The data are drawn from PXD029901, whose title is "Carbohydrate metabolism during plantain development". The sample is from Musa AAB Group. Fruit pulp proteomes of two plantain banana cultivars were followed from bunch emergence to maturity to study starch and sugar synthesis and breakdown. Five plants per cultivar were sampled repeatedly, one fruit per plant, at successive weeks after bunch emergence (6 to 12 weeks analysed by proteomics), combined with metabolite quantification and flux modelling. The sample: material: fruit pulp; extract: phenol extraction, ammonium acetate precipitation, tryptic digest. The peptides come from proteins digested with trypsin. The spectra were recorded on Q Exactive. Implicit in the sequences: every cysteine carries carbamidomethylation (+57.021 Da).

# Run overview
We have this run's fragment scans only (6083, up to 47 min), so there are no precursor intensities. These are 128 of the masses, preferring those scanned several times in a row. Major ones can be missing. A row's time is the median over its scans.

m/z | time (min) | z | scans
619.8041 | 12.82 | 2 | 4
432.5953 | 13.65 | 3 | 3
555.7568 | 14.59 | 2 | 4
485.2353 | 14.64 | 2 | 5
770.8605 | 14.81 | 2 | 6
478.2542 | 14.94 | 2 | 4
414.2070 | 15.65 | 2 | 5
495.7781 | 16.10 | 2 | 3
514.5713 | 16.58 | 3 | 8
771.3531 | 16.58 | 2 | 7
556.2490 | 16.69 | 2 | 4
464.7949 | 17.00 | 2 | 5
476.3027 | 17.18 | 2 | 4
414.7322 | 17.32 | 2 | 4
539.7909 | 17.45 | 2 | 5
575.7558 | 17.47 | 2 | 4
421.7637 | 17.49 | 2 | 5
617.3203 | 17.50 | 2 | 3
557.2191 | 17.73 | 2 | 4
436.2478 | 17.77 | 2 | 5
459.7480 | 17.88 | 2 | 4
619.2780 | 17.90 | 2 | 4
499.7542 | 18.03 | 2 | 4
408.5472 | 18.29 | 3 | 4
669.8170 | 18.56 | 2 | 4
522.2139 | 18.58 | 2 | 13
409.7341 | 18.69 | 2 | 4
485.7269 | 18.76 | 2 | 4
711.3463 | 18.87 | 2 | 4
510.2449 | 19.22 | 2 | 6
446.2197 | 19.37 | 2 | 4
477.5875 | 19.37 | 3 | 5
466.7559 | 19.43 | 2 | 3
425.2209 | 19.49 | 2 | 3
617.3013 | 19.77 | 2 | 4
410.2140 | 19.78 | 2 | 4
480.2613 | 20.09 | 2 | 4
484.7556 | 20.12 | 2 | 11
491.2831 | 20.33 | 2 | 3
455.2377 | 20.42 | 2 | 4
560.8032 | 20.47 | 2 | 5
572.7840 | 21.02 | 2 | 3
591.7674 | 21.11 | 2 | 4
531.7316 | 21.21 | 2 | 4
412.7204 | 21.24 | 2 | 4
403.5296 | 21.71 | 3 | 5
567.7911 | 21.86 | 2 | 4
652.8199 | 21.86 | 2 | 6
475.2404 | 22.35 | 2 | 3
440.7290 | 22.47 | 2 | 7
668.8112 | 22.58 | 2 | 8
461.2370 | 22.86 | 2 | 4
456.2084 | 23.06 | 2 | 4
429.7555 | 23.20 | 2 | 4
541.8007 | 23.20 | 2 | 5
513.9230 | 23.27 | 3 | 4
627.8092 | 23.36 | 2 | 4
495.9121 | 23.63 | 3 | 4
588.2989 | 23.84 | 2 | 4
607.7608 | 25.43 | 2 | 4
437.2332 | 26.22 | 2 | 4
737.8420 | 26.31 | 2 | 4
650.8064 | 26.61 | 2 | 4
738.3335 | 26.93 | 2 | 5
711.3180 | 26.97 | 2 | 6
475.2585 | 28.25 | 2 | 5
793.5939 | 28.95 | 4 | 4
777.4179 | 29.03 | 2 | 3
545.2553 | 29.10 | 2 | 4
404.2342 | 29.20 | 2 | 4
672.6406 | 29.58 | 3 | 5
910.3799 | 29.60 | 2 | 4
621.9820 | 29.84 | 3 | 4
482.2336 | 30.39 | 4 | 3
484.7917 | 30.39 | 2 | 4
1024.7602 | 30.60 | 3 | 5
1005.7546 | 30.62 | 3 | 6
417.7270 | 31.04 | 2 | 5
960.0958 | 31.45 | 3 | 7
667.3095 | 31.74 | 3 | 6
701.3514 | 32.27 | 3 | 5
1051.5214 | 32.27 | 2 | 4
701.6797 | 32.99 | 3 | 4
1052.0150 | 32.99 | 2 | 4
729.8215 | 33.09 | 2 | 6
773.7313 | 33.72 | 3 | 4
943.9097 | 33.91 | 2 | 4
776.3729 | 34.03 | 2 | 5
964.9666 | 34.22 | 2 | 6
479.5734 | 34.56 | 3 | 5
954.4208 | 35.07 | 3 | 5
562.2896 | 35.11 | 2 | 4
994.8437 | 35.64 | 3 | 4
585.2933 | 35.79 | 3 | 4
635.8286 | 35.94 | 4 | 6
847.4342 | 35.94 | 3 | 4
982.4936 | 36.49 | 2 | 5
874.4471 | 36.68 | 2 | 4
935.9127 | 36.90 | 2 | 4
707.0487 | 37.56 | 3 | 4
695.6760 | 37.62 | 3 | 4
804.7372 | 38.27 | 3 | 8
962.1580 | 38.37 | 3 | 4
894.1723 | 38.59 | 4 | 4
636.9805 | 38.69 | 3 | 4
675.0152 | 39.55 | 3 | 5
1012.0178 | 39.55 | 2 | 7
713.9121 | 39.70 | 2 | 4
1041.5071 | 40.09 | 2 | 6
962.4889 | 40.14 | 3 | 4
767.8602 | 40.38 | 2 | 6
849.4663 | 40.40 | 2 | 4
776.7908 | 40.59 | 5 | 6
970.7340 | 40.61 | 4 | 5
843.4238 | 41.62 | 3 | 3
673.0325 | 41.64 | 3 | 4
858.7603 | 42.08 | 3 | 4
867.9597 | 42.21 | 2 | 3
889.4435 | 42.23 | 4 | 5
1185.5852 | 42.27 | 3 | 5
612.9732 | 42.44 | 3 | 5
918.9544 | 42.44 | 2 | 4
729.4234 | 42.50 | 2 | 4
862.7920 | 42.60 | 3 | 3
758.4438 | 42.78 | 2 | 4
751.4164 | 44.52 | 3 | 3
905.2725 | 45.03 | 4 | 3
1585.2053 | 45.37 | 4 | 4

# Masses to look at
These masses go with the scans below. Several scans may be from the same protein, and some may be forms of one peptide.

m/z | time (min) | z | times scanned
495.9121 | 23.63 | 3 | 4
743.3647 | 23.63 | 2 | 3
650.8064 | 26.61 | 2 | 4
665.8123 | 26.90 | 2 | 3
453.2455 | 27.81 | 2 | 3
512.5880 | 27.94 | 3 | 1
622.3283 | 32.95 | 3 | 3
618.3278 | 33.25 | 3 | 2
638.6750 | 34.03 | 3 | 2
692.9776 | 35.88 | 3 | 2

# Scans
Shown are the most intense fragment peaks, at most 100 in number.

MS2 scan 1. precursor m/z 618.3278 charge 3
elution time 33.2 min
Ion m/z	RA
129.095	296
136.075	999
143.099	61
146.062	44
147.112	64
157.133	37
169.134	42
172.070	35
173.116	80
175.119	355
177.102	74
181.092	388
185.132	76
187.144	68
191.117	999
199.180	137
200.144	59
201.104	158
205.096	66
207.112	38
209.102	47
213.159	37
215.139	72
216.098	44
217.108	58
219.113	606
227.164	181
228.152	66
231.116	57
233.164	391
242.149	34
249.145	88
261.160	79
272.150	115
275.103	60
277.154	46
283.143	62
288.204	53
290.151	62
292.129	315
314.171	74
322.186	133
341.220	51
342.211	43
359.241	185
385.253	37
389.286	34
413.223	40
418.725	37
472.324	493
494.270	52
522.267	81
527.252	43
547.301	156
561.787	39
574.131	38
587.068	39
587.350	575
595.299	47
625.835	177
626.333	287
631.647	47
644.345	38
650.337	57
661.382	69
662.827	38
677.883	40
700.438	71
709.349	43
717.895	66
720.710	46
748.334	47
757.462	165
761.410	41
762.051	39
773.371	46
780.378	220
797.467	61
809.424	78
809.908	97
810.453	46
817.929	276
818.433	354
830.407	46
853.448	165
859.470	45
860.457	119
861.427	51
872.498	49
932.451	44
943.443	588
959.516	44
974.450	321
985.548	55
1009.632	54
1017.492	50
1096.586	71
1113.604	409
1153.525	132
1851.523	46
Best match: FAAELAHGANNGLDIALR (99%)
Protein: L-ascorbate peroxidase (GSMUA_181000.1, A0A8D7F9Y5, Musa acuminata)
Peak annotations: y1+ at 175.119; a2+ at 191.117; b2-H2O+ at 201.104; b2+ at 219.113; y4-NH3++ at 228.152; y2+ at 288.204; b3+ at 290.151; int AEL at 314.171; int LAH at 322.186; y3-NH3+ at 342.211; y3+ at 359.241; y4+ at 472.324; y5+ at 587.350; y12++ at 625.835; y6+ at 700.438; y14++ at 717.895; y7+ at 757.462; y16-NH3++ at 809.424; y16++ at 817.929; y16++ 13C at 818.433; y17++ at 853.448; y9+ at 985.548; y11-NH3+ at 1096.586; y11+ at 1113.604; b12+ at 1153.525

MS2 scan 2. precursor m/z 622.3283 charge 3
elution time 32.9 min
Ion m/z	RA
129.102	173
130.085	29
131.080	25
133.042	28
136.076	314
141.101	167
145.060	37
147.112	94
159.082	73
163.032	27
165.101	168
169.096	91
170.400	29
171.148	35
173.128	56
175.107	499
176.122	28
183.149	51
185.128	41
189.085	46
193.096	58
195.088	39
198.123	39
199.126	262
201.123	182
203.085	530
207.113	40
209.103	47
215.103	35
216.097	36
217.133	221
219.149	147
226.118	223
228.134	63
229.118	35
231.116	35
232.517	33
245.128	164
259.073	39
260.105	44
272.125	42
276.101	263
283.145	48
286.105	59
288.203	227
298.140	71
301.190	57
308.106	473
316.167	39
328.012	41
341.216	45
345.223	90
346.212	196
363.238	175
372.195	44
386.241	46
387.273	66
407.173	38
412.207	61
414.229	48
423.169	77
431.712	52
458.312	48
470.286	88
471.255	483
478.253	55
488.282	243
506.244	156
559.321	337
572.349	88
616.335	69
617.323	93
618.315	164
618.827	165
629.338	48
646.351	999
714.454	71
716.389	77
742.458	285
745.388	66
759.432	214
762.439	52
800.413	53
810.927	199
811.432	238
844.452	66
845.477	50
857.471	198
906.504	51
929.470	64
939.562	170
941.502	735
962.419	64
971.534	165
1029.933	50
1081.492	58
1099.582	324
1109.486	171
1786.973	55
Best match: FPAELAHGANNGLDIAVR (90%)
Protein: a variant or close relative of L-ascorbate peroxidase (GSMUA_181000.1, A0A8D7F9Y5, Musa acuminata)
Peak annotations: a2+ at 217.133; b2+ at 245.128; b3+ at 316.167; y3+ at 345.223; b8++ at 412.207; y4+ at 458.312; precursor-H2O+++ at 616.335; y12++ at 618.827; b6+ at 629.338; y16++ at 810.927; y16++ 13C at 811.432; y8+ at 857.471; y9+ at 971.534; y11+ at 1099.582

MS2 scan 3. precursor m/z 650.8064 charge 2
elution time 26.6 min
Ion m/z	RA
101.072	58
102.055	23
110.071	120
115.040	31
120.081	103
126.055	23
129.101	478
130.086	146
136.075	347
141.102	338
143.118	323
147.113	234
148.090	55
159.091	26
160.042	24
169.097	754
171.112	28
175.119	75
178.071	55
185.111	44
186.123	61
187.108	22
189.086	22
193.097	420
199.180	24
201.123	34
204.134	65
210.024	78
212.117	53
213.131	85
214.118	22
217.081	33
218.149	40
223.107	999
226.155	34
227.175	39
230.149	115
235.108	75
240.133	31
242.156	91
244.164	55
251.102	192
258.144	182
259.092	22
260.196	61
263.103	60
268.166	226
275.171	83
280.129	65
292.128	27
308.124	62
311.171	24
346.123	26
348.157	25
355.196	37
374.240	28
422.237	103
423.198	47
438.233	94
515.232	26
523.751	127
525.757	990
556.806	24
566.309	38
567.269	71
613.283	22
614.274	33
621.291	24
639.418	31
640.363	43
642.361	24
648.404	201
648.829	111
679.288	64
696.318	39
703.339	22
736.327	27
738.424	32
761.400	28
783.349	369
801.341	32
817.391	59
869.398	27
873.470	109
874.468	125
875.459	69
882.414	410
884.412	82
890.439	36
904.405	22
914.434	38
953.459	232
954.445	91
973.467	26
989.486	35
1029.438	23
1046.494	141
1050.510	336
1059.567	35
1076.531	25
Best match: SYPAVSEEYQK (99%)
Protein: L-ascorbate peroxidase (GSMUA_181000.1, A0A8D7F9Y5, Musa acuminata)
Peak annotations: immonium Q at 101.072; immonium E at 102.055; y1-H2O+ at 129.101; y1-NH3+ at 130.086; immonium Y at 136.075; int PA-CO at 141.102; int AV-CO at 143.118; y1+ at 147.113; int PA at 169.097; int AV at 171.112; int VS at 187.108; int SE-CO at 189.086; int SE at 217.081; a2+ at 223.107; b2+ at 251.102; y2-NH3+ at 258.144; int EE at 259.092; int PAV at 268.166; y2+ at 275.171; int YQ at 292.128; int SEE at 346.123; b3+ at 348.157; int PAVS at 355.196; y3+ at 438.233; y9++ at 525.757; int PAVSEE at 613.283; y5-NH3+ at 679.288; y5+ at 696.318; y6+ at 783.349; y7+ at 882.414; y8+ at 953.459; y9+ at 1050.510

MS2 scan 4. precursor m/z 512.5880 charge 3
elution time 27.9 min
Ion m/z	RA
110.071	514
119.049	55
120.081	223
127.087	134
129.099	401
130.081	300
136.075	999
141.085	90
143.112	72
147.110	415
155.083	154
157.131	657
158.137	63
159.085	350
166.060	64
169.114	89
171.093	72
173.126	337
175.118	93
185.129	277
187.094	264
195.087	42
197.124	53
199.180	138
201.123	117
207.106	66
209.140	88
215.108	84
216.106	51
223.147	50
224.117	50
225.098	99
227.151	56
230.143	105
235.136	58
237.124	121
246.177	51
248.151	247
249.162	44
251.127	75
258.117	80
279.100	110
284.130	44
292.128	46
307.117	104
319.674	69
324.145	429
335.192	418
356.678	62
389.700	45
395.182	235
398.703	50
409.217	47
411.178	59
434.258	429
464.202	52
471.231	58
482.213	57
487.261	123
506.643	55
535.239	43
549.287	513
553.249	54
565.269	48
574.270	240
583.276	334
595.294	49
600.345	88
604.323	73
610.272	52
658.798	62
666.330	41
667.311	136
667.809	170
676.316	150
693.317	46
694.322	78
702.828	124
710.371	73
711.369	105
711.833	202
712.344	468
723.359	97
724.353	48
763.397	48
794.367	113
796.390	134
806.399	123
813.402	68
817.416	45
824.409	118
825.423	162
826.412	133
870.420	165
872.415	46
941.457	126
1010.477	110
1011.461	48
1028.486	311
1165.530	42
Best match: LAWHSAGTYDVSTK (99%)
Protein: L-ascorbate peroxidase (GSMUA_181000.1, A0A8D7F9Y5, Musa acuminata)
Peak annotations: immonium H at 110.071; immonium Y at 136.075; y1+ at 147.110; a2+ at 157.131; b2+ at 185.129; int HS at 225.098; int WH at 324.145; y3+ at 335.192; y6++ at 356.678; int AWH at 395.182; int WHS at 411.178; y4+ at 434.258; y9++ at 471.231; int AWHS at 482.213; y5+ at 549.287; y11-H2O++ at 574.270; y11++ at 583.276; b5+ at 595.294; b6+ at 666.330; y12-H2O++ at 667.311; y12-NH3++ at 667.809; y12++ at 676.316; y13-H2O++ at 702.828; y13++ at 711.833; y6+ at 712.344; b7+ at 723.359; b8-H2O+ at 806.399; y7+ at 813.402; b8+ at 824.409; y8+ at 870.420; y9+ at 941.457; y10-H2O+ at 1010.477; y10-NH3+ at 1011.461; y10+ at 1028.486; y11+ at 1165.530

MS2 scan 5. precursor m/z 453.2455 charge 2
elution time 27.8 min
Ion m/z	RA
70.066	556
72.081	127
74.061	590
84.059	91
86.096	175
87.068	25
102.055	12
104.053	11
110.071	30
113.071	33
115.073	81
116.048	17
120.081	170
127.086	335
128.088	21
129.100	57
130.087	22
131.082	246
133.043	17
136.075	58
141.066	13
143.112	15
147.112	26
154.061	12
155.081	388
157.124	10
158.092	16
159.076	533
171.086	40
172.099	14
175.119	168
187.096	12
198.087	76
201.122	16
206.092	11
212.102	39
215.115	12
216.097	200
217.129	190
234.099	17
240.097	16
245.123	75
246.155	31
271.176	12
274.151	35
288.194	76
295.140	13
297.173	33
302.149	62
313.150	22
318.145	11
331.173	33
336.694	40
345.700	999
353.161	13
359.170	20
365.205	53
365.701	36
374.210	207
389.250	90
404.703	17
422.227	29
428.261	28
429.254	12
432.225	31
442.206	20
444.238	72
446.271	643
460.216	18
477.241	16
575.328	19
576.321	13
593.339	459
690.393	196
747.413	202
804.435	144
Best match: TGGPFGTIR (99%)
Protein: L-ascorbate peroxidase (GSMUA_181000.1, A0A8D7F9Y5, Musa acuminata)
Peak annotations: immonium P at 70.066; a1+ at 74.061; immonium L/I at 86.096; immonium F at 120.081; int GP-CO at 127.086; int GP-CO 13C at 128.088; a2+ at 131.082; b2-H2O+ at 141.066; int GP at 155.081; y1-NH3+ at 158.092; b2+ at 159.076; y1+ at 175.119; b3-H2O+ at 198.087; int GGP at 212.102; b3+ at 216.097; y2-NH3+ at 271.176; b4-H2O+ at 295.140; y5++ at 297.173; int GPF at 302.149; b4+ at 313.150; y6-H2O++ at 336.694; y6++ at 345.700; int GGPF at 359.170; y7-H2O++ at 365.205; y7-NH3++ at 365.701; y7++ at 374.210; y3+ at 389.250; y4-H2O+ at 428.261; a5+ at 432.225; b5-H2O+ at 442.206; precursor-H2O++ at 444.238; y4+ at 446.271; b5+ at 460.216; y5-H2O+ at 575.328; y5+ at 593.339; y6+ at 690.393; y7+ at 747.413; y8+ at 804.435

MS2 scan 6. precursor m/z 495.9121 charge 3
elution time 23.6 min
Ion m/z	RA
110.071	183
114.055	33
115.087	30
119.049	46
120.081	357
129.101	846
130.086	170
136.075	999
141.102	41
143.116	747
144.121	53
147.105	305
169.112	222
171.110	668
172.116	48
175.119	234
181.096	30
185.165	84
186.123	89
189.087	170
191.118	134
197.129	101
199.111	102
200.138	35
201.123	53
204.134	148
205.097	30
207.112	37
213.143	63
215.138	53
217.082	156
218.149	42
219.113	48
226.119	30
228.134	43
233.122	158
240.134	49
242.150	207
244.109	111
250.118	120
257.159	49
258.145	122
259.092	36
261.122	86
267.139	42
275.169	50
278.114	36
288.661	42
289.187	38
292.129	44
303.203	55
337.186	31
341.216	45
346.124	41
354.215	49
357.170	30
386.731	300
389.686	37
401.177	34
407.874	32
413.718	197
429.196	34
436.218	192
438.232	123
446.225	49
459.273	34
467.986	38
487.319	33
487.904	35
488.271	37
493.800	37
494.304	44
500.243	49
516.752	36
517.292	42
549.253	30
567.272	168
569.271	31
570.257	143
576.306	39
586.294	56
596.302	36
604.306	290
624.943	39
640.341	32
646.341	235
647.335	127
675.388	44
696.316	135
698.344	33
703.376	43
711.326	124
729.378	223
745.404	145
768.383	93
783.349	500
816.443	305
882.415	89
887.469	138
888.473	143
Against scan 3, the neutral mass is about 185.12 Da heavier. Recurring here: that scan's y2+, y3+, y5+, y6+ and y7+. Shifted by that mass: scan 3's b2+ to 436.218 (b4+ here).
Best match: GKSYPAVSEEYQK (99%)
Protein: L-ascorbate peroxidase (GSMUA_181000.1, A0A8D7F9Y5, Musa acuminata)
Peak annotations: y1-H2O+ at 129.101; y1-NH3+ at 130.086; immonium Y at 136.075; b2+ at 186.123; y2-H2O+ at 257.159; y2-NH3+ at 258.145; b5++ at 267.139; y2+ at 275.169; int SEE at 346.124; b4+ at 436.218; y3+ at 438.232; y9-H2O++ at 516.752; y4+ at 567.272; b6-H2O+ at 586.294; b6+ at 604.306; y5+ at 696.316; b7+ at 703.376; y6+ at 783.349; y7+ at 882.415

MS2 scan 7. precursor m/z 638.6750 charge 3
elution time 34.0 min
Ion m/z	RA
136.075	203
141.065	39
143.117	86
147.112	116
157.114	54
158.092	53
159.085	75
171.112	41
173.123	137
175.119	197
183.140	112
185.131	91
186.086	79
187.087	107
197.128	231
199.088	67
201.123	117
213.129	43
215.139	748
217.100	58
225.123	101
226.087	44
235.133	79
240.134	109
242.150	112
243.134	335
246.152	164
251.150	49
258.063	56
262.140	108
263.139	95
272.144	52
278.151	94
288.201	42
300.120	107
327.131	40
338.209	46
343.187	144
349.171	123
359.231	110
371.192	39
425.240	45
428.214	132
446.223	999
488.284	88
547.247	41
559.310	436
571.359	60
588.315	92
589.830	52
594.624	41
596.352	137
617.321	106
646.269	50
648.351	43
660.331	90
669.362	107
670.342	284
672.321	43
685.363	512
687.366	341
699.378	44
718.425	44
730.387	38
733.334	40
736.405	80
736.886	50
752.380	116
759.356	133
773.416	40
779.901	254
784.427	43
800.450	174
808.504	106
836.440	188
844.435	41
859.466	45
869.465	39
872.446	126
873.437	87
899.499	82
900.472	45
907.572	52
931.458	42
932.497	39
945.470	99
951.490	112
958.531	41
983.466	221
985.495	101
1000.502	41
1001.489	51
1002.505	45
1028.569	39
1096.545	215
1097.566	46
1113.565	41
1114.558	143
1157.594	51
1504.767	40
Best match: ELLSGEKEDLIQLPSDK (70%) / ELLSGEKEDLLQLPSDK (30%)
These differ only by I and L, which have the same mass.
Protein: a variant or close relative of L-ascorbate peroxidase (GSMUA_181000.1, A0A8D7F9Y5, Musa acuminata)
Peak annotations (first sequence): y1+ at 147.112; int LS at 201.123; a2+ at 215.139; b2-H2O+ at 225.123; int IQ at 242.150; b2+ at 243.134; y2+ at 262.140; int PSD at 300.120; b3-H2O+ at 338.209; y3+ at 349.171; b4-H2O+ at 425.240; y4-H2O+ at 428.214; y4+ at 446.223; y5+ at 559.310; y6-H2O+ at 669.362; y6-NH3+ at 670.342; y6+ at 687.366; y14++ at 779.901; y7+ at 800.450; y15++ at 836.440; b9-H2O+ at 983.466; y9+ at 1028.569; b10-H2O+ at 1096.545; b10+ at 1114.558; y10+ at 1157.594

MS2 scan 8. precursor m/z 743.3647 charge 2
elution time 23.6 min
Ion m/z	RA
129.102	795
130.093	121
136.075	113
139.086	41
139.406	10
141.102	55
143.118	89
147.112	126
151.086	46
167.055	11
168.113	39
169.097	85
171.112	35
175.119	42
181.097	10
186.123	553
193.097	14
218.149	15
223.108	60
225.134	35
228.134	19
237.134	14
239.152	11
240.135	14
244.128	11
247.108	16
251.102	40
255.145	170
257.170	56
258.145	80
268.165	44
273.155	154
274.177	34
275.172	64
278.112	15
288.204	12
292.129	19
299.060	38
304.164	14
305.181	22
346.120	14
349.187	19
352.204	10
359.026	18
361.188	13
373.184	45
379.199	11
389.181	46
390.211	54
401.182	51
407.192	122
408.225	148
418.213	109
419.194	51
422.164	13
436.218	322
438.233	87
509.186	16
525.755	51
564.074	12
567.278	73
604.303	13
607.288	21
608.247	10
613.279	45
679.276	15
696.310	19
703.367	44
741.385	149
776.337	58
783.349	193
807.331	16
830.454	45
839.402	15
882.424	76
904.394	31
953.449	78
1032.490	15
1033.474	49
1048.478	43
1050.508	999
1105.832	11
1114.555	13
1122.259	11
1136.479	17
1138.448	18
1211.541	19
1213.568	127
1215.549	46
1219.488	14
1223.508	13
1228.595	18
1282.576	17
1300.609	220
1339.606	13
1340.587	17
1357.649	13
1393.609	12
Same neutral mass as scan 6, at another charge and at about the same time. Shared peaks include that scan's b6+, b7+, y2+, y3+, y4+, y5+, y6+ and y7+.
Best match: GKSYPAVSEEYQK (99%)
Protein: L-ascorbate peroxidase (GSMUA_181000.1, A0A8D7F9Y5, Musa acuminata)
Peak annotations: y1-H2O+ at 129.102; immonium Y at 136.075; int AV-CO at 143.118; y1+ at 147.112; b2-H2O+ at 168.113; b2-NH3+ at 169.097; int AV at 171.112; b2+ at 186.123; int SY-CO at 223.108; int SY at 251.102; b3-H2O+ at 255.145; y2-NH3+ at 258.145; int PAV at 268.165; b3+ at 273.155; y2+ at 275.172; int YQ at 292.129; int SEE at 346.120; int KSY-H2O at 361.188; int KSY at 379.199; a4+ at 408.225; b4-H2O+ at 418.213; b4-NH3+ at 419.194; b4+ at 436.218; y3+ at 438.233; int SEEY at 509.186; y9++ at 525.755; y4+ at 567.278; b6+ at 604.303; y10++ at 607.288; int PAVSEE at 613.279; y5+ at 696.310; b7+ at 703.367; y6+ at 783.349; y7+ at 882.424; y8+ at 953.449; y9-H2O+ at 1032.490; y9-NH3+ at 1033.474; b10+ at 1048.478; y9+ at 1050.508; b11+ at 1211.541; y10+ at 1213.568; y11-H2O+ at 1282.576; y11+ at 1300.609; b12+ at 1339.606

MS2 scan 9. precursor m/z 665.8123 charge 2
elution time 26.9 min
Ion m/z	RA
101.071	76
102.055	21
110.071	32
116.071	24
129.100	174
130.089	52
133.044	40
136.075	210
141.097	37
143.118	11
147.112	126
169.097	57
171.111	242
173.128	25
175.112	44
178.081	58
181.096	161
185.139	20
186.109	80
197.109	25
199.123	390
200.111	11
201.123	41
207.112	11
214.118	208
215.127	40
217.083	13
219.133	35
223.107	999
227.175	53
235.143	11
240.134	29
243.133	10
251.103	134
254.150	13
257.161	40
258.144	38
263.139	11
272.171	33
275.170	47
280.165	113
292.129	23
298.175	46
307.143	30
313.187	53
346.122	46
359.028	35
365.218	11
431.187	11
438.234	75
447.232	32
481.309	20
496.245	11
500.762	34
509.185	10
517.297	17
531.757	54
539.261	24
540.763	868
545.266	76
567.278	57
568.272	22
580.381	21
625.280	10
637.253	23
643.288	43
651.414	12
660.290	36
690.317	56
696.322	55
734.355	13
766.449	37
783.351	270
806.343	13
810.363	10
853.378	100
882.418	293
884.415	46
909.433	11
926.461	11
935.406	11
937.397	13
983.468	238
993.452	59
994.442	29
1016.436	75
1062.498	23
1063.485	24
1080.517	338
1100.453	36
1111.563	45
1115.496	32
Best match: SYPTVSEEYQK (99%)
Protein: a variant or close relative of L-ascorbate peroxidase (GSMUA_181000.1, A0A8D7F9Y5, Musa acuminata)
Peak annotations: immonium Q at 101.071; immonium E at 102.055; y1-H2O+ at 129.100; immonium Y at 136.075; y1+ at 147.112; int TV-CO at 173.128; int TV at 201.123; int SE at 217.083; a2+ at 223.107; b2+ at 251.103; y2-H2O+ at 257.161; y2-NH3+ at 258.144; y2+ at 275.170; int PTV-H2O at 280.165; int YQ at 292.129; int PTV at 298.175; int SEE at 346.122; b4-H2O+ at 431.187; y3+ at 438.234; int SEEY at 509.185; y9-H2O++ at 531.757; y9++ at 540.763; y4+ at 567.278; int PTVSEE at 643.288; y5+ at 696.322; y6+ at 783.351; y7+ at 882.418; y8+ at 983.468; y9-H2O+ at 1062.498; y9-NH3+ at 1063.485; y9+ at 1080.517

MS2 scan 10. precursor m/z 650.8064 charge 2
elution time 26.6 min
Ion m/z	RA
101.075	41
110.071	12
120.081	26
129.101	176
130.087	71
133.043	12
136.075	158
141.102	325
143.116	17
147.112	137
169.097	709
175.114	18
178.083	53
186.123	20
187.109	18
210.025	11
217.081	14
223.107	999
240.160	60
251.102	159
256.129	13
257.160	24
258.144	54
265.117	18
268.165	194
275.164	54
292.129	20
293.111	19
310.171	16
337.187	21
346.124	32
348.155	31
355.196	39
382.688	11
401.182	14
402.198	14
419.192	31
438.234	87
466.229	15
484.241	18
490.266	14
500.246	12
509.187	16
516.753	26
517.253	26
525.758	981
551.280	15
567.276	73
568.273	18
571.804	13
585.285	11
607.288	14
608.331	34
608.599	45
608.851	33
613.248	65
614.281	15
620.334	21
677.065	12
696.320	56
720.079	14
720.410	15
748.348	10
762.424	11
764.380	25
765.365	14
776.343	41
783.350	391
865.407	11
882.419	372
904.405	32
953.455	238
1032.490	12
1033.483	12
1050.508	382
The same precursor as scan 3 and at about the same time. The peaks in common include that scan's y1+, y3+, y5+, y6+, y7+, y8+, y9+ and y9++.
Best match: SYPAVSEEYQK (99%)
Protein: L-ascorbate peroxidase (GSMUA_181000.1, A0A8D7F9Y5, Musa acuminata)
Peak annotations: y1-H2O+ at 129.101; y1-NH3+ at 130.087; immonium Y at 136.075; int PA-CO at 141.102; y1+ at 147.112; int PA at 169.097; int VS at 187.109; int SE at 217.081; a2+ at 223.107; b2+ at 251.102; y2-H2O+ at 257.160; y2-NH3+ at 258.144; int EY-CO at 265.117; int PAV at 268.165; int YQ at 292.129; int EY at 293.111; int SEE at 346.124; b3+ at 348.155; int PAVS at 355.196; b4-H2O+ at 401.182; b4+ at 419.192; y3+ at 438.234; int PAVSE at 484.241; b5-H2O+ at 500.246; int SEEY at 509.187; y9-H2O++ at 516.753; y9-H2O++ 13C at 517.253; y9++ at 525.758; y4+ at 567.276; y10++ at 607.288; y5+ at 696.320; y6+ at 783.350; y7+ at 882.419; y8+ at 953.455; y9-H2O+ at 1032.490; y9-NH3+ at 1033.483; y9+ at 1050.508

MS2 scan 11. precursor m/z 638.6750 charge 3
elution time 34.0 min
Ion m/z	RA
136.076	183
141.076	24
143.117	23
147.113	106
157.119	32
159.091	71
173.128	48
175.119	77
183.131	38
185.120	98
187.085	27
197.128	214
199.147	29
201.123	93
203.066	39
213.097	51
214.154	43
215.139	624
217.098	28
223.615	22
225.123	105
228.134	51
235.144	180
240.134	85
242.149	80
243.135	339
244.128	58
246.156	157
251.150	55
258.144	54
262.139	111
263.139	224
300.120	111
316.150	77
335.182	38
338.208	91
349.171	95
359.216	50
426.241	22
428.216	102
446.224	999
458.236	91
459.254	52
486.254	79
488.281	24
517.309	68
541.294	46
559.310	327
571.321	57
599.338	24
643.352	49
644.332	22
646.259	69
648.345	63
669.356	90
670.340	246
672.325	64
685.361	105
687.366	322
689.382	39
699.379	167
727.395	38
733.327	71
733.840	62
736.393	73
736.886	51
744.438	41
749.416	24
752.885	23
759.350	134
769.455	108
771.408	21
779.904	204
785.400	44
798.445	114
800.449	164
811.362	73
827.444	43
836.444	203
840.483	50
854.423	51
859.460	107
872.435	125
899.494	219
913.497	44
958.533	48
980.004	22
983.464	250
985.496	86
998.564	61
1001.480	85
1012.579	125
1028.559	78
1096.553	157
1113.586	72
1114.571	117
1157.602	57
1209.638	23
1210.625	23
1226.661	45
Best match: ELLSGEKEDLIQLPSDK (70%) / ELLSGEKEDLLQLPSDK (30%)
These differ only by I and L, which have the same mass.
Protein: a variant or close relative of L-ascorbate peroxidase (GSMUA_181000.1, A0A8D7F9Y5, Musa acuminata)
Peak annotations (first sequence): y1+ at 147.113; int LS-CO at 173.128; int LS at 201.123; int SD at 203.066; int IQ-CO at 214.154; a2+ at 215.139; y4++ at 223.615; b2-H2O+ at 225.123; int EK-H2O at 240.134; int IQ at 242.149; b2+ at 243.135; y2-H2O+ at 244.128; int EK at 258.144; y2+ at 262.139; int PSD at 300.120; y6-H2O++ at 335.182; b3-H2O+ at 338.208; y3+ at 349.171; y4-H2O+ at 428.216; y4+ at 446.224; int KEDL at 486.254; y5-H2O+ at 541.294; y5+ at 559.310; y11++ at 643.352; y6-H2O+ at 669.356; y6-NH3+ at 670.340; y6+ at 687.366; y14++ at 779.904; y7+ at 800.449; y15-H2O++ at 827.444; y15++ at 836.444; b9-H2O+ at 983.464; b9+ at 1001.480; y9+ at 1028.559; b10-H2O+ at 1096.553; b10+ at 1114.571; y10+ at 1157.602; b11-H2O+ at 1209.638; b11-NH3+ at 1210.625

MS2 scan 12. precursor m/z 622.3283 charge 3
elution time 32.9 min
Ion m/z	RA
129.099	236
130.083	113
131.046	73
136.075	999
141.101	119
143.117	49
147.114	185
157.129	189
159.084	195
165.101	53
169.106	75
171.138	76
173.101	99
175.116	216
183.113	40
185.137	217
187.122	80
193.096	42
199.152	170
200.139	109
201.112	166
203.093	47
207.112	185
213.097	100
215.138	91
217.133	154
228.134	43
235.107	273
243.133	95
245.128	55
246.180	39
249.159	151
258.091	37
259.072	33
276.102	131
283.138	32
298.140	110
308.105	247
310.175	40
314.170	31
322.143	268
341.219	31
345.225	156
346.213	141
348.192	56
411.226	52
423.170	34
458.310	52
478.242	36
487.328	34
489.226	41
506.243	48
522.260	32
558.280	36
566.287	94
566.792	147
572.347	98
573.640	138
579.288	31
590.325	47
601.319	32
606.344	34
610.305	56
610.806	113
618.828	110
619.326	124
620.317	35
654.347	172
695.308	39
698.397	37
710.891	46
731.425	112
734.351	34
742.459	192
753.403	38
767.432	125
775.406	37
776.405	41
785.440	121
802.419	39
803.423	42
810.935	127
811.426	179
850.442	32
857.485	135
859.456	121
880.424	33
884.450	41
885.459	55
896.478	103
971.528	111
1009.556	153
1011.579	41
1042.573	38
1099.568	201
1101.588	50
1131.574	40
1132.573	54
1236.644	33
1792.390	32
The same precursor as scan 2 and at about the same time. Recurring here: that scan's b2+, y3+, y4+, y8+, y9+, y12++ and y16++.
Best match: FPAELAHGANNGLDIAVR (99%)
Protein: a variant or close relative of L-ascorbate peroxidase (GSMUA_181000.1, A0A8D7F9Y5, Musa acuminata)
Peak annotations: y1+ at 175.116; a2+ at 217.133; b2+ at 245.128; y3+ at 345.225; y4+ at 458.310; y12-NH3++ at 610.305; y12++ at 618.828; y12++ 13C at 619.326; y13++ at 654.347; y14++ at 710.891; y15++ at 775.406; y16-NH3++ at 802.419; y16++ at 810.935; y17-H2O++ at 850.442; y8+ at 857.485; y17++ at 859.456; y9+ at 971.528; y10+ at 1042.573; y12+ at 1236.644

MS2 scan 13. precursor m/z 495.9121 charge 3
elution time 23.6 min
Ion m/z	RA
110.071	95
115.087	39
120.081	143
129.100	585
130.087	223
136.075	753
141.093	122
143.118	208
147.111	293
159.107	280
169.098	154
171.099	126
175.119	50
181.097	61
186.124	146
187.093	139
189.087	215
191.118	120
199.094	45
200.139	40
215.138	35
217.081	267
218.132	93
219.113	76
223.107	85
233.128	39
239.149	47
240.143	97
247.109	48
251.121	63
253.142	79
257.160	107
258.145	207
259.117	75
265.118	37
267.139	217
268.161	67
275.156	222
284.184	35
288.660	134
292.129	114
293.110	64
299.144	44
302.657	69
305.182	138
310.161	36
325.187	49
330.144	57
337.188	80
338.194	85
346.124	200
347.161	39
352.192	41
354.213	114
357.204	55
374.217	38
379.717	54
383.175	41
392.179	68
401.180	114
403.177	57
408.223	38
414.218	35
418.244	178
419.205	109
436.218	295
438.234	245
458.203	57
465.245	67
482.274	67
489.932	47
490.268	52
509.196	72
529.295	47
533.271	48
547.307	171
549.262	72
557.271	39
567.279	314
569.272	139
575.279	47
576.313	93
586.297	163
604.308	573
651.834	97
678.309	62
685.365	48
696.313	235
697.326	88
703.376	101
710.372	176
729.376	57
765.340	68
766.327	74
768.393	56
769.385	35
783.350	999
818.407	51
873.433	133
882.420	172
The same precursor as scan 6 and at about the same time. Shared peaks include scan 6's b5++, b6+, b7+, y3+, y4+, y5+, y6+ and y7+.
Best match: GKSYPAVSEEYQK (99%)
Protein: L-ascorbate peroxidase (GSMUA_181000.1, A0A8D7F9Y5, Musa acuminata)
Peak annotations: y1-NH3+ at 130.087; immonium Y at 136.075; y1+ at 147.111; b2-NH3+ at 169.098; b2+ at 186.124; int SE-CO at 189.087; int SE at 217.081; y2-H2O+ at 257.160; y2-NH3+ at 258.145; b5++ at 267.139; int YQ at 292.129; b6++ at 302.657; int SEE at 346.124; b7++ at 352.192; y6-H2O++ at 383.175; y6++ at 392.179; a4+ at 408.223; b4+ at 436.218; y3+ at 438.234; b5+ at 533.271; y4-H2O+ at 549.262; y4+ at 567.279; a6+ at 576.313; b6-H2O+ at 586.297; b6+ at 604.308; y5-H2O+ at 678.309; b7-H2O+ at 685.365; y5+ at 696.313; b7+ at 703.376; y6-H2O+ at 765.340; y6-NH3+ at 766.327; y6+ at 783.350; y7+ at 882.420

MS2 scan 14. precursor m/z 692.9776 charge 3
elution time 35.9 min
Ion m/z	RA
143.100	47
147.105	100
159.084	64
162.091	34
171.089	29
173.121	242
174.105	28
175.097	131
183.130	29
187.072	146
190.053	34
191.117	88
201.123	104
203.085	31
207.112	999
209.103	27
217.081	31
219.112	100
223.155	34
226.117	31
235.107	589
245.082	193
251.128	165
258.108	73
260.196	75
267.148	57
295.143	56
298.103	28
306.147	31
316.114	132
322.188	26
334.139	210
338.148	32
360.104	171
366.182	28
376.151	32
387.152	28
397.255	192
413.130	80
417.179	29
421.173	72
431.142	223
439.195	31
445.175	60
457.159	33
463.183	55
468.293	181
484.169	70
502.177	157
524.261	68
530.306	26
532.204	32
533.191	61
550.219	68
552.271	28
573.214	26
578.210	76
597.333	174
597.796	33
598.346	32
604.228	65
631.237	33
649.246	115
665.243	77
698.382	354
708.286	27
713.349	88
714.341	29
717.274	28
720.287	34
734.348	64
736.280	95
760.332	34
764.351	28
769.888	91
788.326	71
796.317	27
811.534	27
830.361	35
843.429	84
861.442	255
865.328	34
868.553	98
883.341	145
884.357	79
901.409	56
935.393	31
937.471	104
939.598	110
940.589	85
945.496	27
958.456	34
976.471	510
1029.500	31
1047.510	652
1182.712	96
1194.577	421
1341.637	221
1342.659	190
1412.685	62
Best match: YAADEDAFFADYTEAHLK (99%)
Protein: a variant or close relative of L-ascorbate peroxidase (GSMUA_181000.1, A0A8D7F9Y5, Musa acuminata)
Peak annotations: int AD at 187.072; int AF-CO at 191.117; a2+ at 207.112; int AH at 209.103; int AF at 219.112; b2+ at 235.107; int AAD at 258.108; y2+ at 260.196; int FF-CO at 267.148; int FF at 295.143; int ADE-H2O at 298.103; b3+ at 306.147; int ADE at 316.114; int AHL at 322.188; int DAF at 334.139; int EAH at 338.148; int DED at 360.104; int AFF at 366.182; int AADE at 387.152; y3+ at 397.255; b4+ at 421.173; int ADED at 431.142; int TEAH at 439.195; int EDAF at 463.183; y4+ at 468.293; y9++ at 524.261; b5-H2O+ at 532.204; b5+ at 550.219; y5+ at 597.333; y10++ at 597.796; b6+ at 665.243; y6+ at 698.382; a7+ at 708.286; b7+ at 736.280; y13++ at 764.351; y7-H2O+ at 843.429; y7+ at 861.442; b8-H2O+ at 865.328; b8+ at 883.341; y8-H2O+ at 958.456; y8+ at 976.471; y9-H2O+ at 1029.500; y9+ at 1047.510; y10+ at 1194.577; y11+ at 1341.637; y12+ at 1412.685

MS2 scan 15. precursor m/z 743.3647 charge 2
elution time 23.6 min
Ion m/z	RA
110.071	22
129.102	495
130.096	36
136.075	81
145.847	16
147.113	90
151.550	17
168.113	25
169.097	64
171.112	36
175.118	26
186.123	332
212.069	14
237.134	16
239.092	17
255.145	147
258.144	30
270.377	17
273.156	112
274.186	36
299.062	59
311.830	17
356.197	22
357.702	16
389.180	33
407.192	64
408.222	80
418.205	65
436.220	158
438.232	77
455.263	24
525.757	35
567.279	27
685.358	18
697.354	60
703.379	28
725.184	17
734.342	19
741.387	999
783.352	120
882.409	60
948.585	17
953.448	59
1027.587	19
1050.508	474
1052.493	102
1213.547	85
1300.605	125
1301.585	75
The same precursor as scan 8 and at about the same time. Shared peaks include that scan's y3+, y4+, y6+, y7+, y8+, y9+, y9++ and y11+.
Best match: GKSYPAVSEEYQK (99%)
Protein: L-ascorbate peroxidase (GSMUA_181000.1, A0A8D7F9Y5, Musa acuminata)
Peak annotations: y1-H2O+ at 129.102; immonium Y at 136.075; y1+ at 147.113; b2-H2O+ at 168.113; b2-NH3+ at 169.097; int AV at 171.112; b2+ at 186.123; b3-H2O+ at 255.145; y2-NH3+ at 258.144; b3+ at 273.156; a4+ at 408.222; b4-H2O+ at 418.205; b4+ at 436.220; y3+ at 438.232; y9++ at 525.757; y4+ at 567.279; b7-H2O+ at 685.358; b7+ at 703.379; y6+ at 783.352; y7+ at 882.409; y8+ at 953.448; y9+ at 1050.508; y11+ at 1300.605

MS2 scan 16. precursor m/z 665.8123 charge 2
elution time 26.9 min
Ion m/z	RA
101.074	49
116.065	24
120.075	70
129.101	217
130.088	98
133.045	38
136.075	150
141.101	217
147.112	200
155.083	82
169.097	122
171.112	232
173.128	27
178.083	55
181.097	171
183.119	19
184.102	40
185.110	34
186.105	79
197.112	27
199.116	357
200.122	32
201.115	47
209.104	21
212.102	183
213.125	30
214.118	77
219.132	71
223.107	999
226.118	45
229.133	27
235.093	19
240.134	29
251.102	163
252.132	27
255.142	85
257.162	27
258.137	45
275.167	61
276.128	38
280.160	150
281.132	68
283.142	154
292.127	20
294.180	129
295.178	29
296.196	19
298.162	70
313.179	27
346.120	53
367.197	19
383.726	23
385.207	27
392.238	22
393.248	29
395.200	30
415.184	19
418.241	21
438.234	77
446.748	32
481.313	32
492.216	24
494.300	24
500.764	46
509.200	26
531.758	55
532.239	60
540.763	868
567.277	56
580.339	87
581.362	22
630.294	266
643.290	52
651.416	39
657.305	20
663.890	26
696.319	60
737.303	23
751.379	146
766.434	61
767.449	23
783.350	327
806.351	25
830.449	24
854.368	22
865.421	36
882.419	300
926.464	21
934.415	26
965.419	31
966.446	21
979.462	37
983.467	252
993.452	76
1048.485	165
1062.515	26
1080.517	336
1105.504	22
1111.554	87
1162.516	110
The same precursor as scan 9 and at about the same time. Recurring here: that scan's y3+, y4+, y5+, y6+, y7+, y8+, y9+ and y9++.
Best match: SYPTVSEEYQK (99%)
Protein: a variant or close relative of L-ascorbate peroxidase (GSMUA_181000.1, A0A8D7F9Y5, Musa acuminata)
Peak annotations: y1-H2O+ at 129.101; y1-NH3+ at 130.088; immonium Y at 136.075; y1+ at 147.112; a2+ at 223.107; b2+ at 251.102; y2-H2O+ at 257.162; y2+ at 275.167; int YQ at 292.127; int PTVS at 385.207; y3+ at 438.234; y9-H2O++ at 531.758; y9++ at 540.763; y4+ at 567.277; int PTVSEE at 643.290; y5+ at 696.319; y6+ at 783.350; y7+ at 882.419; y8-NH3+ at 966.446; y8+ at 983.467; y9-H2O+ at 1062.515; y9+ at 1080.517

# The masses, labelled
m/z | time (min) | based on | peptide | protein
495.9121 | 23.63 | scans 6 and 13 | GKSYPAVSEEYQK | L-ascorbate peroxidase (A0A8D7F9Y5)
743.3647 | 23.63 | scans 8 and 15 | GKSYPAVSEEYQK | L-ascorbate peroxidase (A0A8D7F9Y5)
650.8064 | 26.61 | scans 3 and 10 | SYPAVSEEYQK | L-ascorbate peroxidase (A0A8D7F9Y5)
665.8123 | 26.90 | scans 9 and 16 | SYPTVSEEYQK | a variant or close relative of L-ascorbate peroxidase (A0A8D7F9Y5)
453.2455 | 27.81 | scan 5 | TGGPFGTIR | L-ascorbate peroxidase (A0A8D7F9Y5)
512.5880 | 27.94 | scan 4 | LAWHSAGTYDVSTK | L-ascorbate peroxidase (A0A8D7F9Y5)
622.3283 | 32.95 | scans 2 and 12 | FPAELAHGANNGLDIAVR | a variant or close relative of L-ascorbate peroxidase (A0A8D7F9Y5)
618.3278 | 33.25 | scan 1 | FAAELAHGANNGLDIALR | L-ascorbate peroxidase (A0A8D7F9Y5)
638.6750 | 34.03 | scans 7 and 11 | ELLSGEKEDLIQLPSDK (I or L uncertain) | a variant or close relative of L-ascorbate peroxidase (A0A8D7F9Y5)
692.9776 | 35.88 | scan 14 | YAADEDAFFADYTEAHLK | a variant or close relative of L-ascorbate peroxidase (A0A8D7F9Y5)

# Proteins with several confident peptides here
- Scans 1, 2, 3, 4, 5, 6, 7, 8, 9, 10, 11, 12, 13, 14, 15 and 16: 9 peptides of L-ascorbate peroxidase (GSMUA_181000.1, A0A8D7F9Y5, Musa acuminata) or of its close relatives.